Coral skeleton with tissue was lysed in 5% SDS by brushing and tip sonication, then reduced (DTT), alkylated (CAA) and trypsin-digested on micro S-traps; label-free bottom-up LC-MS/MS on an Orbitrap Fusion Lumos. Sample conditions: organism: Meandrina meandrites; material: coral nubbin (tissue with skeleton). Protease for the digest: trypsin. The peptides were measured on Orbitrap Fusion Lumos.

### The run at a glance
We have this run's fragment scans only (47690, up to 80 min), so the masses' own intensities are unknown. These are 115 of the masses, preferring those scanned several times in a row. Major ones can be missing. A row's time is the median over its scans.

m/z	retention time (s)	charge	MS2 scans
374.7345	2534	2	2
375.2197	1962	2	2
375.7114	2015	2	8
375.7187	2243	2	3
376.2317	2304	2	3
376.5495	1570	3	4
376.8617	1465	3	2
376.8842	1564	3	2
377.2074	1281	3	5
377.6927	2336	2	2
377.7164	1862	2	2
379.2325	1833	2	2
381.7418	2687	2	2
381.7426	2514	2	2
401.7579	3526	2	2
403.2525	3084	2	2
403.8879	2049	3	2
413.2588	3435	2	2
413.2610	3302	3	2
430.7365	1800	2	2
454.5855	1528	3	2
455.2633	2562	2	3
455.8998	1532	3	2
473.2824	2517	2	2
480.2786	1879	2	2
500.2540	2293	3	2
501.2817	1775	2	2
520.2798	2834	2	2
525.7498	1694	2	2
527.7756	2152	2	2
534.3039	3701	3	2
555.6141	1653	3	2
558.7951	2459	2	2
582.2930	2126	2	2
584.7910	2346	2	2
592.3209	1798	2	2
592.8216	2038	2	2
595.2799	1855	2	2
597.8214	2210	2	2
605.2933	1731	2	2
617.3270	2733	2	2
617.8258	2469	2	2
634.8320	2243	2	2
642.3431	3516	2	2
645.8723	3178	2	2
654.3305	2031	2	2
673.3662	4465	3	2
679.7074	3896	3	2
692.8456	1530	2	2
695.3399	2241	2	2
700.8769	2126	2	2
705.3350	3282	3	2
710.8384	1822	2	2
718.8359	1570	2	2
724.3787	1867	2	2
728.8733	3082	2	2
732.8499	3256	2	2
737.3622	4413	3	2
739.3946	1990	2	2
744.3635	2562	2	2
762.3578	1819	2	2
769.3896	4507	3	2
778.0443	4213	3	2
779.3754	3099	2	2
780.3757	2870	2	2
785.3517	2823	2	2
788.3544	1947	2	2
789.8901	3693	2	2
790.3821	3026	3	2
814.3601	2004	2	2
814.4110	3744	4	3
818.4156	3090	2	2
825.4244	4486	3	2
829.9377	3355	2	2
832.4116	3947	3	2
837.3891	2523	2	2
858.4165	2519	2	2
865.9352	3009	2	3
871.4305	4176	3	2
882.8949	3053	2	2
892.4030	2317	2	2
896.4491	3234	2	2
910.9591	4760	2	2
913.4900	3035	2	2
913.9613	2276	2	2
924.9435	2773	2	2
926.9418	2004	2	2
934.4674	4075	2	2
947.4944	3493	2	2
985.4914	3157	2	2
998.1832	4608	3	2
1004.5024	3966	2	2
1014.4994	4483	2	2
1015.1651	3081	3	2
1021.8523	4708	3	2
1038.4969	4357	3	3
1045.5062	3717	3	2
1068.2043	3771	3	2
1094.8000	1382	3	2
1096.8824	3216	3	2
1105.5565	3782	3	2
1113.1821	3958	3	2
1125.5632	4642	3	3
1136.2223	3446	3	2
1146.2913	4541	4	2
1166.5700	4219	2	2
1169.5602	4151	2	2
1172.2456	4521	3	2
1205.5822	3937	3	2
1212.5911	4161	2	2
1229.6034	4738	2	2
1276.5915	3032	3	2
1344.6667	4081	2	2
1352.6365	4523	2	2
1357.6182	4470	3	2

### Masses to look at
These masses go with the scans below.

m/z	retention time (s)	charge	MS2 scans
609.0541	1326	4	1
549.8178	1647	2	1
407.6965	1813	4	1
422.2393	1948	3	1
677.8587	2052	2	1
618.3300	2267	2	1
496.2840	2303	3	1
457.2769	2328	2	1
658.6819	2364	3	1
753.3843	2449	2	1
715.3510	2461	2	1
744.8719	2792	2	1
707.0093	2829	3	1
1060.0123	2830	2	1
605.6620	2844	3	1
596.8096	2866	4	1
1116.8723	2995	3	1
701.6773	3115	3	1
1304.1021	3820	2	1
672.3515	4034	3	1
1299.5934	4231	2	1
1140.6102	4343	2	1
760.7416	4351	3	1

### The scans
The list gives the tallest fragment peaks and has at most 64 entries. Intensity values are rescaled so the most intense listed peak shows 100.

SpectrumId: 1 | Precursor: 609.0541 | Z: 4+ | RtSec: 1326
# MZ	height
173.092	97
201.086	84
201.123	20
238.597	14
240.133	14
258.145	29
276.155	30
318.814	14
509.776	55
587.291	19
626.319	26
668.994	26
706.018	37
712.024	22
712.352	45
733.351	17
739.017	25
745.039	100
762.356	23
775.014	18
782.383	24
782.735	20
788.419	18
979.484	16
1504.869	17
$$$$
Shortlist: unknown

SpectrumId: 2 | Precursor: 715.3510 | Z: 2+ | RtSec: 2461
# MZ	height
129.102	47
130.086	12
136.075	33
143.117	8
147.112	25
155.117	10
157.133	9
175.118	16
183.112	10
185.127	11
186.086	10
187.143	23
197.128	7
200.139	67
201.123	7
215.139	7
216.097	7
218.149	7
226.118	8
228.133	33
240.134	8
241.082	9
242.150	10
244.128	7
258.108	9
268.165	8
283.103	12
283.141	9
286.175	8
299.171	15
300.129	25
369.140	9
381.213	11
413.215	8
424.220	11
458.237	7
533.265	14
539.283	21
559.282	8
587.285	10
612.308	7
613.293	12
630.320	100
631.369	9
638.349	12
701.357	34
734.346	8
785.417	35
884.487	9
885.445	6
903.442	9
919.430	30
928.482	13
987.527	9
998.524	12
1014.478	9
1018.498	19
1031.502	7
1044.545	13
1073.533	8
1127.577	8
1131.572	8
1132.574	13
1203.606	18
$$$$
Shortlist:
1. SSQENVFVSASFK - good
Peak labels:
- 129.102: y1-H2O
- 130.086: y1-NH3
- 147.112: y1
- 381.213: y3
- 539.283: y5
- 638.349: y6
- 785.417: y7
- 884.487: y8
- 998.524: y9
- 1127.577: y10

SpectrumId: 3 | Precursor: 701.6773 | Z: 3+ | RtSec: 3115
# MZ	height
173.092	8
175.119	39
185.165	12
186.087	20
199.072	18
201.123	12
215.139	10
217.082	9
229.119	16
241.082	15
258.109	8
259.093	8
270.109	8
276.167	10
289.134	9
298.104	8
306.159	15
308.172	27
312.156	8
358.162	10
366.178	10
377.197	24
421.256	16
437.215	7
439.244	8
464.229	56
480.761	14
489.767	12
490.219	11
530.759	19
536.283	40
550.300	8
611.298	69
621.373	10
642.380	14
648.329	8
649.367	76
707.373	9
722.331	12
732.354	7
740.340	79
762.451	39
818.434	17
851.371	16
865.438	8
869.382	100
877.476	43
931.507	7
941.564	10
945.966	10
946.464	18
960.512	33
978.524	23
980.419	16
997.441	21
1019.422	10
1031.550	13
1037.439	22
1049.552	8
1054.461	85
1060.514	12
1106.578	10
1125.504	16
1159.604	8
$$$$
Shortlist:
1. VAHLDILDTAGQEEFSAMR - firm
Peak labels:
- 173.092: int(TA)
- 175.119: y1
- 186.087: int(GQ)
- 199.072: int(DT-H2O)
- 201.123: int(LD-CO)
- 217.082: int(DT)
- 229.119: int(LD)
- 241.082: int(EE-H2O)
- 258.109: int(QE)
- 259.093: int(EE)
- 289.134: y2-NH3
- 306.159: y2
- 308.172: b3
- 366.178: int(HLD)
- 377.197: y3
- 421.256: b4
- 437.215: int(AHLD)
- 439.244: b8^2+
- 464.229: y4
- 480.761: b9-H2O^2+
- 489.767: b9^2+
- 490.219: y8-H2O^2+
- 536.283: b5
- 611.298: y5
- 621.373: a6
- 649.367: b6
- 722.331: y6-H2O
- 740.340: y6
- 762.451: b7
- 851.371: y7-H2O
- 869.382: y7
- 877.476: b8
- 960.512: b9-H2O
- 978.524: b9
- 980.419: y8-NH3
- 997.441: y8
- 1031.550: b10-H2O
- 1037.439: y9-NH3
- 1054.461: y9
- 1106.578: b11
- 1125.504: y10

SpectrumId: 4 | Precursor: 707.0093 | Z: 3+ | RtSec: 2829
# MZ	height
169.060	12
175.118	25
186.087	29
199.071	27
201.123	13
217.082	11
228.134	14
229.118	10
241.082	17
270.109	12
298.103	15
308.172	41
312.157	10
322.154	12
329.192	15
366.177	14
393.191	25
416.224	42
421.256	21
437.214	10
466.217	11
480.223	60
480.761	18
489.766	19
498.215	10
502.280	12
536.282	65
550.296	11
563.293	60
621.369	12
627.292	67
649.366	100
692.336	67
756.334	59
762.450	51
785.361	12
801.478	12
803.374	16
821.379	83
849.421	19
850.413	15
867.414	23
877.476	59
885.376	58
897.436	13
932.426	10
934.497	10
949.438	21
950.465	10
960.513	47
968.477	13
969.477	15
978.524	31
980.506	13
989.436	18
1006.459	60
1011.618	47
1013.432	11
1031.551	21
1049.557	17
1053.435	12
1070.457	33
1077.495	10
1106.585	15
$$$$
Against scan 3, the neutral mass is about 16.00 Da heavier. The peaks in common include scan 3's b5, b6, b7, b8, b9, b9^2+, b11 and y1. Moved by the same mass: scan 3's y2 to 322.154, y3 to 393.191, y4 to 480.223, y5 to 627.292, y6 to 756.334.
Shortlist:
1. VAHLDILDTAGQEEFSAM(+15.99)R - firm
Peak labels:
- 175.118: y1
- 186.087: int(GQ)
- 199.071: int(DT-H2O)
- 201.123: int(LD-CO)
- 217.082: int(DT)
- 229.118: int(LD)
- 308.172: b3
- 322.154: y2
- 329.192: y3-CH4SO
- 366.177: int(HLD)
- 393.191: y3
- 416.224: y4-CH4SO
- 421.256: b4
- 437.214: int(AHLD)
- 480.223: y4
- 480.761: b9-H2O^2+
- 489.766: b9^2+
- 498.215: y8-H2O^2+
- 536.282: b5
- 563.293: y5-CH4SO
- 621.369: a6
- 627.292: y5
- 649.366: b6
- 692.336: y6-CH4SO
- 756.334: y6
- 762.450: b7
- 821.379: y7-CH4SO
- 877.476: b8
- 885.376: y7
- 949.438: y8-CH4SO
- 960.513: b9-H2O
- 978.524: b9
- 1006.459: y9-CH4SO
- 1013.432: y8
- 1031.551: b10-H2O
- 1049.557: b10
- 1053.435: y9-NH3
- 1070.457: y9
- 1077.495: y10-CH4SO
- 1106.585: b11

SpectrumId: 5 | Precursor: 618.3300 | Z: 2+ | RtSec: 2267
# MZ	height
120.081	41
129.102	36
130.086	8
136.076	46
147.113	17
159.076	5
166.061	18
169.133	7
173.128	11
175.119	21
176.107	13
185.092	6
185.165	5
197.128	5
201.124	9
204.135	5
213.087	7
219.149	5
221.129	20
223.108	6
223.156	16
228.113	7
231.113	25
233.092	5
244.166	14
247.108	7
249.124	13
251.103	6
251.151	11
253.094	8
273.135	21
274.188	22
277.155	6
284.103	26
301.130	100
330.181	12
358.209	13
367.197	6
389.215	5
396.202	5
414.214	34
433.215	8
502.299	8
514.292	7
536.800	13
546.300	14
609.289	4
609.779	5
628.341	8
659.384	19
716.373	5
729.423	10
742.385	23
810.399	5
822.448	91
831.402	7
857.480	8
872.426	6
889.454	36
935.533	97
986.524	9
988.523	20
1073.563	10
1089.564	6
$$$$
Shortlist:
1. YHIYLLNSGR - firm
Peak labels:
- 136.076: imm(Y)
- 175.119: y1
- 223.156: int(HI-CO)
- 251.151: int(HI)
- 273.135: a2
- 277.155: int(IY)
- 301.130: b2
- 396.202: b3-H2O
- 414.214: b3
- 433.215: y4
- 536.800: y9^2+
- 546.300: y5
- 659.384: y6
- 822.448: y7
- 935.533: y8

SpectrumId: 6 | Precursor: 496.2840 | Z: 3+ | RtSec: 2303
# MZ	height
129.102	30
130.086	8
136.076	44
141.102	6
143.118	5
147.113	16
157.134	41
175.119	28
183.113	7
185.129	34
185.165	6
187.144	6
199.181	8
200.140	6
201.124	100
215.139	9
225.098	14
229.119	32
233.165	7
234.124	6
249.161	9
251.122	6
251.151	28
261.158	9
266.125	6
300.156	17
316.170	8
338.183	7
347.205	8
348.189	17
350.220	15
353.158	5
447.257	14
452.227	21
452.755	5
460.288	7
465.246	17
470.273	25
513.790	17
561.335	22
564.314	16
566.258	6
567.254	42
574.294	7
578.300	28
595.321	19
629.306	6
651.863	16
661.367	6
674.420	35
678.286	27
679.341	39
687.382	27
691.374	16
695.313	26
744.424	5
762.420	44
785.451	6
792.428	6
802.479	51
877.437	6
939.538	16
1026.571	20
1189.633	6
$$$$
Shortlist:
1. IALYSHQLTITAR - firm
Peak labels:
- 136.076: imm(Y)
- 157.134: a2
- 175.119: y1
- 185.129: b2
- 347.205: y3
- 348.189: int(ALY)
- 353.158: int(SHQ)
- 460.288: y4
- 470.273: y8^2+
- 513.790: y9^2+
- 561.335: y5
- 595.321: y10^2+
- 651.863: y11^2+
- 674.420: y6
- 687.382: y12^2+
- 785.451: y7-NH3
- 802.479: y7
- 939.538: y8
- 1026.571: y9
- 1189.633: y10

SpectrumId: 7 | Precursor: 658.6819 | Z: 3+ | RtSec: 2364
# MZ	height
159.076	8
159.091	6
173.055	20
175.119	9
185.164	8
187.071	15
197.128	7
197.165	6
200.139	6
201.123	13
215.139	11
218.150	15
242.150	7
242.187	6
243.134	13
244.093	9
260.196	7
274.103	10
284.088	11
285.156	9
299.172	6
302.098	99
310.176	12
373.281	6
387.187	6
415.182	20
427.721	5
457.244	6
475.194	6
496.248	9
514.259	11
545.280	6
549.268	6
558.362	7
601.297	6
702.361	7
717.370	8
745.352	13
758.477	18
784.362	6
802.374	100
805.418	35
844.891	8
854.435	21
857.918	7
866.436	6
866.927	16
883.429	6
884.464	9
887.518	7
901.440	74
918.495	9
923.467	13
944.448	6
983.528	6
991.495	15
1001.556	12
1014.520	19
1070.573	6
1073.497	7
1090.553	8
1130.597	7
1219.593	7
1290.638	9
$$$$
Shortlist: no confident match

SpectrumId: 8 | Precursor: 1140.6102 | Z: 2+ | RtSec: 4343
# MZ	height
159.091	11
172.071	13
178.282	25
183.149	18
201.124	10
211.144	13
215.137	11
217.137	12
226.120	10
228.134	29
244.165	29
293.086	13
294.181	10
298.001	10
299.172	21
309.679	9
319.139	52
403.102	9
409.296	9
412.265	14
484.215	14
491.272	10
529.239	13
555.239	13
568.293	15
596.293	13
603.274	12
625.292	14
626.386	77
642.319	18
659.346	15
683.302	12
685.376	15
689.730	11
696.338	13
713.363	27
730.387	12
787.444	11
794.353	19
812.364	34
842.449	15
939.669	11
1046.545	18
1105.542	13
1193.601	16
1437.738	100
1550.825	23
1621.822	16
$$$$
Shortlist:
1. NGFINLALPFFGFSEPITAPK - firm
Peak labels:
- 172.071: b2
- 183.149: int(LP-CO)
- 211.144: int(LP)
- 215.137: int(IT)
- 228.134: int(IN)
- 244.165: y2
- 299.172: int(NLA)
- 319.139: b3
- 529.239: b5-NH3
- 626.386: y6
- 642.319: b6-NH3
- 659.346: b6
- 713.363: b7-NH3
- 730.387: b7
- 1046.545: y10
- 1437.738: y13
- 1550.825: y14

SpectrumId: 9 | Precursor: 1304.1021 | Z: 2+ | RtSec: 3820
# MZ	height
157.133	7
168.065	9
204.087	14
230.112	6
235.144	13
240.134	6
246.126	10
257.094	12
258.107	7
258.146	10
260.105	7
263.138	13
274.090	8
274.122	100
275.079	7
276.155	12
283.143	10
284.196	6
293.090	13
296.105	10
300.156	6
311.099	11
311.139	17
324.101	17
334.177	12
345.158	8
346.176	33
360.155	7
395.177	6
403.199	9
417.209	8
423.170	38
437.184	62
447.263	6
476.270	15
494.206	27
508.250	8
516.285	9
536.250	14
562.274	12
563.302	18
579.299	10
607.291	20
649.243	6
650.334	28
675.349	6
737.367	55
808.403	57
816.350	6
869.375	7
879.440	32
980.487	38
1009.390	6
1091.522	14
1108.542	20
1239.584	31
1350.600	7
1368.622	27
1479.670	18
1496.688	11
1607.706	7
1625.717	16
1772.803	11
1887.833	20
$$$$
Shortlist:
1. LC(+57.02)YVALDFEQEMQTAASSSSLEK - firm
Peak labels:
- 230.112: int(QT)
- 235.144: int(YV-CO)
- 246.126: a2
- 258.107: int(EQ)
- 258.146: y2-H2O
- 260.105: int(MQ)
- 263.138: int(YV)
- 274.122: b2
- 276.155: y2
- 284.196: int(VAL)
- 296.105: int(C(+57.02)Y-CO)
- 300.156: int(ALD)
- 324.101: int(C(+57.02)Y)
- 334.177: int(YVA)
- 423.170: int(C(+57.02)YV)
- 437.184: b3
- 476.270: y4
- 494.206: int(C(+57.02)YVA)
- 536.250: b4
- 563.302: y5
- 607.291: b5
- 650.334: y6
- 737.367: y7
- 808.403: y8
- 879.440: y9
- 980.487: y10
- 1091.522: y11-NH3
- 1108.542: y11
- 1350.600: b11-H2O
- 1368.622: b11
- 1479.670: y14-NH3
- 1496.688: y14
- 1607.706: y15-H2O
- 1625.717: y15
- 1772.803: y16
- 1887.833: y17

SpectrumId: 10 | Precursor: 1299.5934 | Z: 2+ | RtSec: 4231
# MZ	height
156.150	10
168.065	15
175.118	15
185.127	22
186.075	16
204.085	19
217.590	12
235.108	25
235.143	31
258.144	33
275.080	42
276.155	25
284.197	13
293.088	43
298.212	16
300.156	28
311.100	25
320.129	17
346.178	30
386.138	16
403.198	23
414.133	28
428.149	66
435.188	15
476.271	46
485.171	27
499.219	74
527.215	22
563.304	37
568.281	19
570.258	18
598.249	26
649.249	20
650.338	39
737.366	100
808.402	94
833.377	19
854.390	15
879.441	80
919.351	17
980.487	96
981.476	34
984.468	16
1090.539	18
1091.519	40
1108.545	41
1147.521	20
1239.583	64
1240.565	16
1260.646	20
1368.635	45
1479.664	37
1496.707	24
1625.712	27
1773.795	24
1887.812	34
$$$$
Compared with scan 9, the neutral mass is about 9.02 Da lighter. Recurring here: that scan's y7, y8, y9, y10, y11, y14, y15 and y17.
Shortlist:
1. LC(+47.98)YVALDFEQEMQTAASSSSLEK - good
Peak labels:
- 185.127: int(AL)
- 258.144: y2-H2O
- 276.155: y2
- 284.197: int(VAL)
- 300.156: int(ALD)
- 414.133: int(C(+47.98)YV)
- 428.149: b3
- 476.271: y4
- 485.171: int(C(+47.98)YVA)
- 499.219: a4
- 527.215: b4
- 563.304: y5
- 570.258: a5
- 598.249: b5
- 650.338: y6
- 737.366: y7
- 808.402: y8
- 879.441: y9
- 980.487: y10
- 1090.539: y11-H2O
- 1091.519: y11-NH3
- 1108.545: y11
- 1239.583: y12
- 1368.635: y13
- 1479.664: y14-NH3
- 1496.707: y14
- 1625.712: y15
- 1887.812: y17

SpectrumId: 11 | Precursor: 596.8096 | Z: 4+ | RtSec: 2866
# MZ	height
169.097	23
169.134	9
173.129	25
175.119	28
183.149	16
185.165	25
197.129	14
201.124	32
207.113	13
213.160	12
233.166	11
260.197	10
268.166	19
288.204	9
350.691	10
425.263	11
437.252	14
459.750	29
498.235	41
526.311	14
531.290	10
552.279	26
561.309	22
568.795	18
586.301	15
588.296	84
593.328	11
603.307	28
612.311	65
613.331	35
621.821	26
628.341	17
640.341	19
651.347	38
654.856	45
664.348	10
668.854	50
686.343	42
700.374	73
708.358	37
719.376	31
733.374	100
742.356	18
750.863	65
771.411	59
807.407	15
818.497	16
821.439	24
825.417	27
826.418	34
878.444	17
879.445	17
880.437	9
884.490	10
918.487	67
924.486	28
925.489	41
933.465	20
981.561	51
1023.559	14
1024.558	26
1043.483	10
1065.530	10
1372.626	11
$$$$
Shortlist:
1. GRPTIDGRPGESLEPLDFDALK as its M+1 isotope - good
Peak labels:
- 260.197: y2
- 459.750: y8^2+
- 568.795: b11^2+
- 593.328: y5
- 603.307: b12-H2O^2+
- 612.311: b12^2+
- 640.341: b6
- 668.854: b13^2+
- 708.358: y6
- 733.374: b14^2+
- 821.439: y7
- 918.487: y8

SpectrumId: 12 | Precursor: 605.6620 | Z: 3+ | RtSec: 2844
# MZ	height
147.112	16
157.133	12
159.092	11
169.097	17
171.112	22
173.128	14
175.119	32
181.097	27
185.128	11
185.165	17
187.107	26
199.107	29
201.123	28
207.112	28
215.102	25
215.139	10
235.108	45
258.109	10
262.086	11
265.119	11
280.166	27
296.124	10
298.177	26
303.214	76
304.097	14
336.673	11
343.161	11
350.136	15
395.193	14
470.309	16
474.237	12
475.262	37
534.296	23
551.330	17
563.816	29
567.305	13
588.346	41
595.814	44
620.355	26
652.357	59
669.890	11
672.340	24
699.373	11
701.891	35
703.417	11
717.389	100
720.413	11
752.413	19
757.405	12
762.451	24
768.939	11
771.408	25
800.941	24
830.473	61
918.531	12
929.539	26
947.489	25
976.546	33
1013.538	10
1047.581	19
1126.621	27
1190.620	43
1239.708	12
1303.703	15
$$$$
Shortlist: no peptide assigned

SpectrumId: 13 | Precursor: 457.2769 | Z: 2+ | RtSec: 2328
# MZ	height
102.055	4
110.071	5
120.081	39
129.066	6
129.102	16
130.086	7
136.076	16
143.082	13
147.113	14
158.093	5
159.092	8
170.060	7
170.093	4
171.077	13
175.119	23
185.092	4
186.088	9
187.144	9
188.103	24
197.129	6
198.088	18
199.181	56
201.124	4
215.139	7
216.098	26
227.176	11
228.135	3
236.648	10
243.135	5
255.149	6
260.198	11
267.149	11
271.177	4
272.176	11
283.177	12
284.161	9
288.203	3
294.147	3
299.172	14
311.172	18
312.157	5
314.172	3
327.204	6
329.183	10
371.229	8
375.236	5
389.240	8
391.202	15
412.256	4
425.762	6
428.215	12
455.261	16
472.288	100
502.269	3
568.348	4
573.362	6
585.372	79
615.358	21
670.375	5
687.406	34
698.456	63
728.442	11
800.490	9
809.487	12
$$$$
Shortlist:
1. QSLIPISR - good
Peak labels:
- 158.093: y1-NH3
- 175.119: y1
- 188.103: a2
- 198.088: b2-H2O
- 199.181: int(LI-CO)
- 201.124: int(SL)
- 216.098: b2
- 227.176: int(LI)
- 228.135: y4-NH3^2+
- 236.648: y4^2+
- 311.172: b3-H2O
- 312.157: b3-NH3
- 329.183: b3
- 375.236: y3
- 455.261: y4-NH3
- 472.288: y4
- 568.348: y5-NH3
- 585.372: y5
- 698.456: y6

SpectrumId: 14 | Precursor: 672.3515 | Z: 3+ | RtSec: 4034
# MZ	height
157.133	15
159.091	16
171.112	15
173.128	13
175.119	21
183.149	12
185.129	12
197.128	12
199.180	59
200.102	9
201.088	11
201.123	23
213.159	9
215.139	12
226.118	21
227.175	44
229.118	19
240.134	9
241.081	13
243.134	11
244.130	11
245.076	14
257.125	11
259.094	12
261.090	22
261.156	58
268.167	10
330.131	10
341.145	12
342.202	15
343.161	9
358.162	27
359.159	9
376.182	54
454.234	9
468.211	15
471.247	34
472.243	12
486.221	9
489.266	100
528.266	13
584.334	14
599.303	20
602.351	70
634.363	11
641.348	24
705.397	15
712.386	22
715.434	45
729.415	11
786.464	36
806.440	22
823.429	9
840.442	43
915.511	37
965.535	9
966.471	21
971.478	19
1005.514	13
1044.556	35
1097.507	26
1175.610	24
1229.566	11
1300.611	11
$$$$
Shortlist:
1. ILEDLGAQMEEALILDNK - firm
Peak labels:
- 157.133: int(AL-CO)
- 171.112: int(LG)
- 185.129: int(AL)
- 199.180: a2
- 200.102: int(AQ)
- 201.088: int(EA)
- 201.123: int(DL-CO)
- 215.139: int(LE-CO)
- 227.175: b2
- 229.118: int(DL)
- 241.081: int(EE-H2O)
- 243.134: int(LE)
- 244.130: y2-NH3
- 245.076: int(ED)
- 257.125: int(GAQ)
- 259.094: int(EE)
- 261.090: int(ME)
- 261.156: y2
- 330.131: int(EEA)
- 342.202: int(ILD)
- 343.161: int(LDN)
- 358.162: int(LED)
- 359.159: y3-NH3
- 376.182: y3
- 471.247: b4
- 472.243: y4-NH3
- 489.266: y4
- 584.334: b5
- 602.351: y5
- 641.348: b6
- 712.386: b7
- 715.434: y6
- 786.464: y7
- 823.429: b8-NH3
- 840.442: b8
- 915.511: y8
- 971.478: b9
- 1044.556: y9
- 1175.610: y10
- 1229.566: b11
- 1300.611: b12

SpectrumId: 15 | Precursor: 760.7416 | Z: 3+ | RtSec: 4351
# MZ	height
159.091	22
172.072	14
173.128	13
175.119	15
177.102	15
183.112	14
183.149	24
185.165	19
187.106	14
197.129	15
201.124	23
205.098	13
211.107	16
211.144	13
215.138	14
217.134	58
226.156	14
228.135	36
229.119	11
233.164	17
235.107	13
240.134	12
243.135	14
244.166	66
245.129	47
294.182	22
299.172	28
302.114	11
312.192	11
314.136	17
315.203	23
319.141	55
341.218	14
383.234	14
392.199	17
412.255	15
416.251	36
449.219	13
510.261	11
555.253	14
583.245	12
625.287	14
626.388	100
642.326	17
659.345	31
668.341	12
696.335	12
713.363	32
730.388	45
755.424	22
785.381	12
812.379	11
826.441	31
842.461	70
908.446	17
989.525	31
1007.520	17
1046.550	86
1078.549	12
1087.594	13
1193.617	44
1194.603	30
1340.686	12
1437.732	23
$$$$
The same neutral mass as scan 8, in a different charge state and at about the same time. The peaks in common include that scan's b2, b3, b6, b7, y2, y6, y10 and y13.
Shortlist:
1. NGFINLALPFFGFSEPITAPK - firm
Peak labels:
- 172.072: b2
- 177.102: int(GF-CO)
- 183.149: int(LP-CO)
- 197.129: int(IT-H2O)
- 205.098: int(GF)
- 211.144: int(LP)
- 215.138: int(IT)
- 217.134: int(PF-CO)
- 226.156: y2-H2O
- 228.135: int(IN)
- 235.107: int(FS)
- 244.166: y2
- 245.129: int(PF)
- 294.182: int(PIT-H2O)
- 299.172: int(NLA)
- 302.114: b3-NH3
- 312.192: int(PIT)
- 314.136: int(SEP)
- 315.203: y3
- 319.141: b3
- 341.218: int(INL)
- 392.199: int(PFF)
- 412.255: int(INLA)
- 416.251: y4
- 449.219: int(PFFG)
- 626.388: y6
- 642.326: b6-NH3
- 659.345: b6
- 713.363: b7-NH3
- 730.388: b7
- 755.424: y7
- 826.441: b8-NH3
- 842.461: y8
- 989.525: y9
- 1046.550: y10
- 1087.594: b10
- 1193.617: y11
- 1340.686: y12
- 1437.732: y13

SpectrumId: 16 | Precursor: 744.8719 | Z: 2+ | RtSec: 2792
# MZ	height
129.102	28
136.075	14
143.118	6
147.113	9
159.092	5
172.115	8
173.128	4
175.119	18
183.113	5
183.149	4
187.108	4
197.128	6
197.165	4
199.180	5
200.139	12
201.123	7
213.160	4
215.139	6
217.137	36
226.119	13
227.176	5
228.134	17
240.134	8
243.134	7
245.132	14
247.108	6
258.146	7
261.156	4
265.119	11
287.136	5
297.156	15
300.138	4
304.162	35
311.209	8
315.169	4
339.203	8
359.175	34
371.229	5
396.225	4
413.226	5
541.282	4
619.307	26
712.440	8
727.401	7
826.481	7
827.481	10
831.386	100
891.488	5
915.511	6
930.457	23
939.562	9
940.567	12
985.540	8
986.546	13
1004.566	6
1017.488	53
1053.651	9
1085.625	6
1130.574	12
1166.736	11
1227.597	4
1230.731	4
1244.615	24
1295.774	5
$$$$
Shortlist:
1. MINLSVPDTVDER - firm
Peak labels:
- 173.128: int(LS-CO)
- 175.119: y1
- 183.113: int(LS-H2O)
- 187.108: int(SV)
- 197.128: int(VP)
- 200.139: int(IN-CO)
- 201.123: int(LS)
- 217.137: a2
- 228.134: int(IN)
- 245.132: b2
- 287.136: y2-NH3
- 297.156: int(NLS-H2O)
- 304.162: y2
- 315.169: int(NLS)
- 359.175: b3
- 541.282: b5-H2O
- 619.307: y5
- 831.386: y7
- 930.457: y8
- 1017.488: y9
- 1130.574: y10
- 1227.597: y11-NH3
- 1244.615: y11

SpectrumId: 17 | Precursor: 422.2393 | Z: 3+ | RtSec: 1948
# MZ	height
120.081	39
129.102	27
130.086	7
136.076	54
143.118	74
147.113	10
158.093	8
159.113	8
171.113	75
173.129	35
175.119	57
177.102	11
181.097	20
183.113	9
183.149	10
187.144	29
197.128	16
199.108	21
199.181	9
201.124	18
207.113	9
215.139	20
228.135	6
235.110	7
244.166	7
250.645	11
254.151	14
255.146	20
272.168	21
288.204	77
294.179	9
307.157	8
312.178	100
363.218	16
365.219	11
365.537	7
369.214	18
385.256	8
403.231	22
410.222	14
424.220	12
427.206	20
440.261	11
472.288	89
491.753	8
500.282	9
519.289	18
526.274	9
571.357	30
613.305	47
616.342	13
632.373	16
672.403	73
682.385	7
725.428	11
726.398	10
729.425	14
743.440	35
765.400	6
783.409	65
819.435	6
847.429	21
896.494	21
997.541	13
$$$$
Shortlist:
1. VAPTIGISVDHR - firm
Peak labels:
- 143.118: a2
- 158.093: y1-NH3
- 171.113: b2
- 175.119: y1
- 307.157: y5^2+
- 312.178: y2
- 365.537: y10^3+
- 369.214: b4
- 427.206: y3
- 526.274: y4
- 613.305: y5
- 765.400: y7-H2O
- 783.409: y7
- 896.494: y8
- 997.541: y9

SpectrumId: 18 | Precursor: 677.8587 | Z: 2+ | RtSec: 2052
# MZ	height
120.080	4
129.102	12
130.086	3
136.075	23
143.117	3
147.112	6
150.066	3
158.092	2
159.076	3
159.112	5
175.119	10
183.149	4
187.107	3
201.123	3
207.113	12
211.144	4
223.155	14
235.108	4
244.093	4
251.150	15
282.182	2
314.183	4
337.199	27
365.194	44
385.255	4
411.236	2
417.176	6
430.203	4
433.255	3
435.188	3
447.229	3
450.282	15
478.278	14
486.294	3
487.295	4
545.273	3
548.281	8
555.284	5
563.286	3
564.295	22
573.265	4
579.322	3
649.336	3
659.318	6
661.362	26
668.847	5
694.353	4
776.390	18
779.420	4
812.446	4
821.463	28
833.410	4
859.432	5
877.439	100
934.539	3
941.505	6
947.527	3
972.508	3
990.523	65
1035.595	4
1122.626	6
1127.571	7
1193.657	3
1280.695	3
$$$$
Shortlist:
1. GGLHITDITNASR - firm
Peak labels:
- 158.092: y1-NH3
- 159.076: int(AS)
- 175.119: y1
- 223.155: int(LH-CO)
- 251.150: int(LH)
- 337.199: a4
- 365.194: b4
- 430.203: y4-NH3
- 447.229: y4
- 450.282: a5
- 478.278: b5
- 548.281: y5
- 555.284: y10-H2O^2+
- 564.295: y10^2+
- 579.322: b6
- 661.362: y6
- 668.847: p-H2O^2+
- 694.353: b7
- 776.390: y7
- 859.432: y8-H2O
- 877.439: y8
- 972.508: y9-H2O
- 990.523: y9
- 1127.571: y10

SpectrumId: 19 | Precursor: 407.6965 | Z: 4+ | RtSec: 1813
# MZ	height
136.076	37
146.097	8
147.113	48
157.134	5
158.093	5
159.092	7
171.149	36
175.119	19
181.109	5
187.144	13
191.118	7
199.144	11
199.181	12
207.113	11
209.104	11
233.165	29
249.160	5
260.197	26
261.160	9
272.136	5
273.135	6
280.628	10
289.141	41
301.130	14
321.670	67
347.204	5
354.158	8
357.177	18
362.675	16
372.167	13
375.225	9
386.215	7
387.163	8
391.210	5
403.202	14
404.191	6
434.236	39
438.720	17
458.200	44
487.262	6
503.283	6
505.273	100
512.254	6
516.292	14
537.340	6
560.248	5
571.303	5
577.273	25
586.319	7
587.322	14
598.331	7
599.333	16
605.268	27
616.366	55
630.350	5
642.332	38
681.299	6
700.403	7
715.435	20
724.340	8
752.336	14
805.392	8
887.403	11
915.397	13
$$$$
Shortlist:
1. ADRN(+0.98)FFAYHASTAR - good
Peak labels:
- 136.076: imm(Y)
- 158.093: y1-NH3
- 175.119: y1
- 181.109: int(HA-CO)
- 209.104: int(HA)
- 272.136: int(DR)
- 273.135: int(YH-CO)
- 301.130: int(YH)
- 321.670: y6^2+
- 347.204: y3
- 372.167: int(AYH)
- 387.163: int(DRN(+0.98))
- 403.202: y7^2+
- 434.236: y4
- 438.720: y8^2+
- 458.200: b4
- 487.262: y5-H2O
- 505.273: y5
- 512.254: y9^2+
- 577.273: y10-NH3^2+
- 605.268: b5
- 642.332: y6
- 724.340: a6
- 752.336: b6
- 805.392: y7

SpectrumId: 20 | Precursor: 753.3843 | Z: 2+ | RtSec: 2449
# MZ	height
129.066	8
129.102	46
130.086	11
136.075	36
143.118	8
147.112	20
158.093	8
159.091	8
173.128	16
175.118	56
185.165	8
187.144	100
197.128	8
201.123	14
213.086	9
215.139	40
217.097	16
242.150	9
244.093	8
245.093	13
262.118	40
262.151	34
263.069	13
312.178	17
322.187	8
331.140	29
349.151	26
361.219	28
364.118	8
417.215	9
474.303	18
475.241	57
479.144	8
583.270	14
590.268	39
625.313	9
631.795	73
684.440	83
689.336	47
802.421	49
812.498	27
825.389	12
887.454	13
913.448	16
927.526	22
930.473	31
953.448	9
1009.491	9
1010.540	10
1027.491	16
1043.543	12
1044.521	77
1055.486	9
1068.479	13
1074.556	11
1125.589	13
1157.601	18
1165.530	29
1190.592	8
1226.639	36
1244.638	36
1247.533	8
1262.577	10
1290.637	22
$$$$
Shortlist:
1. FNSLNQLVDYHR - good
Peak labels:
- 136.075: imm(Y)
- 158.093: y1-NH3
- 173.128: int(SL-CO)
- 175.118: y1
- 201.123: int(SL)
- 242.150: int(QL)
- 245.093: b2-NH3
- 262.118: b2
- 312.178: y2
- 331.140: b3-H2O
- 349.151: b3
- 475.241: y3
- 590.268: y4
- 689.336: y5
- 802.421: y6
- 913.448: y7-NH3
- 930.473: y7
- 1027.491: y8-NH3
- 1044.521: y8
- 1157.601: y9
- 1244.638: y10

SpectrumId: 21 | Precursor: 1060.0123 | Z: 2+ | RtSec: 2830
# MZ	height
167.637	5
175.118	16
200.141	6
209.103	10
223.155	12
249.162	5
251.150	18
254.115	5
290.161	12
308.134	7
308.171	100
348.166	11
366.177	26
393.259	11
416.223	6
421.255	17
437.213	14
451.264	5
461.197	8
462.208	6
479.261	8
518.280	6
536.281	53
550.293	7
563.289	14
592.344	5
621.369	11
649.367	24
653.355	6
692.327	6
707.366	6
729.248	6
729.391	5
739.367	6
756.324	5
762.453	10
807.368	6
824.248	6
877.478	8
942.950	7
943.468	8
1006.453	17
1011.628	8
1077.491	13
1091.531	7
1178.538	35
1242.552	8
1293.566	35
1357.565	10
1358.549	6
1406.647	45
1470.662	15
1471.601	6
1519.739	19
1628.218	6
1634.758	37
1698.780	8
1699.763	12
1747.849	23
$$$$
Same neutral mass as scan 4, at another charge and at about the same time. Shared peaks include that scan's b3, b4, b5, b6, b7, b8, y1 and y6.
Shortlist:
1. VAHLDILDTAGQEEFSAM(+15.99)R - good
Peak labels:
- 175.118: y1
- 290.161: b3-H2O
- 308.171: b3
- 366.177: int(HLD)
- 393.259: a4
- 416.223: y4-CH4SO
- 421.255: b4
- 437.213: int(AHLD)
- 462.208: y4-H2O
- 479.261: int(HLDI)
- 518.280: b5-H2O
- 536.281: b5
- 563.289: y5-CH4SO
- 621.369: a6
- 649.367: b6
- 756.324: y6
- 762.453: b7
- 877.478: b8
- 1006.453: y9-CH4SO
- 1077.491: y10-CH4SO
- 1178.538: y11-CH4SO
- 1242.552: y11
- 1293.566: y12-CH4SO
- 1357.565: y12
- 1406.647: y13-CH4SO
- 1470.662: y13
- 1519.739: y14-CH4SO
- 1634.758: y15-CH4SO
- 1698.780: y15
- 1747.849: y16-CH4SO

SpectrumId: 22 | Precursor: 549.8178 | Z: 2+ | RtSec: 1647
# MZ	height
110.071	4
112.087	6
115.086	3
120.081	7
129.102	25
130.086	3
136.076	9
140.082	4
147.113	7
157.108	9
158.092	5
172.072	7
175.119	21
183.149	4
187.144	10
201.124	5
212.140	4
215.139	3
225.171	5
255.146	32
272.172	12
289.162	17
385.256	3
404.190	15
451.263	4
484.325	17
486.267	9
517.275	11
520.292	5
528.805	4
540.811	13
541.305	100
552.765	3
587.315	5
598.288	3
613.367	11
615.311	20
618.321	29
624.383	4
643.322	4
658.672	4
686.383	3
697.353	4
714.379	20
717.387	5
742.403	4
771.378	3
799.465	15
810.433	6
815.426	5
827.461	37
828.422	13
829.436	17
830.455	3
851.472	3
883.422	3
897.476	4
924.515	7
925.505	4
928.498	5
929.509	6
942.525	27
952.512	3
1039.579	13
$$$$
Shortlist:
1. RVSE(+14.02)EVIPR - speculative
Peak labels:
- 112.087: imm(R-NH3)
- 157.108: y1-H2O
- 158.092: y1-NH3
- 175.119: y1
- 255.146: y2-NH3
- 272.172: y2
- 385.256: y3
- 484.325: y4
- 486.267: b4
- 540.811: p-H2O^2+
- 541.305: p-NH3^2+
- 587.315: a5
- 598.288: b5-NH3
- 613.367: y5
- 615.311: b5
- 686.383: a6
- 697.353: b6-NH3
- 714.379: b6
- 799.465: a7
- 810.433: b7-NH3
- 827.461: b7
- 924.515: b8
- 925.505: y8-NH3
- 942.525: y8

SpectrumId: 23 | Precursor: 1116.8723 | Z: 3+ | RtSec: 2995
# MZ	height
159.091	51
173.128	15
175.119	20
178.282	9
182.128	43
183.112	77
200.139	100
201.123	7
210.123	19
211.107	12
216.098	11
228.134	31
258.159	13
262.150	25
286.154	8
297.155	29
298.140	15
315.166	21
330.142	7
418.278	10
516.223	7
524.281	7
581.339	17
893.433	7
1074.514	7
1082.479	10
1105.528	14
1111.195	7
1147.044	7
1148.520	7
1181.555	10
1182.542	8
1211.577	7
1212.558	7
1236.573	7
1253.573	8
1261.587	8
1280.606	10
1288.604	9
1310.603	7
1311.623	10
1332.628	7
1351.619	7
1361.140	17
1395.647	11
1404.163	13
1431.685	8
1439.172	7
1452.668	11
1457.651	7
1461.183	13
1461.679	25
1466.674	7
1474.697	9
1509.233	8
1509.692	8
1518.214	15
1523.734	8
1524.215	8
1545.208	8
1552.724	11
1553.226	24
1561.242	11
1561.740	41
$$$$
Shortlist: no peptide assigned

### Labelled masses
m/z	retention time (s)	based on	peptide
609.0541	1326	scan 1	unlabelled
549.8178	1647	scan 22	RVSE(+14.02)EVIPR (only a guess)
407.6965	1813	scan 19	ADRN(+0.98)FFAYHASTAR
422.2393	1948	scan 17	VAPTIGISVDHR
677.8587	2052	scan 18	GGLHITDITNASR
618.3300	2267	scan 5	YHIYLLNSGR
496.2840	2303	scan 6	IALYSHQLTITAR
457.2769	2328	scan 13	QSLIPISR
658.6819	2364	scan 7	unlabelled
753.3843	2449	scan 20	FNSLNQLVDYHR
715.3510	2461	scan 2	SSQENVFVSASFK
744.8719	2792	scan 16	MINLSVPDTVDER
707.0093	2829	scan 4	VAHLDILDTAGQEEFSAM(+15.99)R
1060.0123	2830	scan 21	VAHLDILDTAGQEEFSAM(+15.99)R
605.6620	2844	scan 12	unlabelled
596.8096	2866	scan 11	GRPTIDGRPGESLEPLDFDALK as its M+1 isotope
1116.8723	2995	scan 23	unlabelled
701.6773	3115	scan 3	VAHLDILDTAGQEEFSAMR
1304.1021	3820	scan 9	LC(+57.02)YVALDFEQEMQTAASSSSLEK
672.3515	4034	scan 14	ILEDLGAQMEEALILDNK
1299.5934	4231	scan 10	LC(+47.98)YVALDFEQEMQTAASSSSLEK
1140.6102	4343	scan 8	NGFINLALPFFGFSEPITAPK
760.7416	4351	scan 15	NGFINLALPFFGFSEPITAPK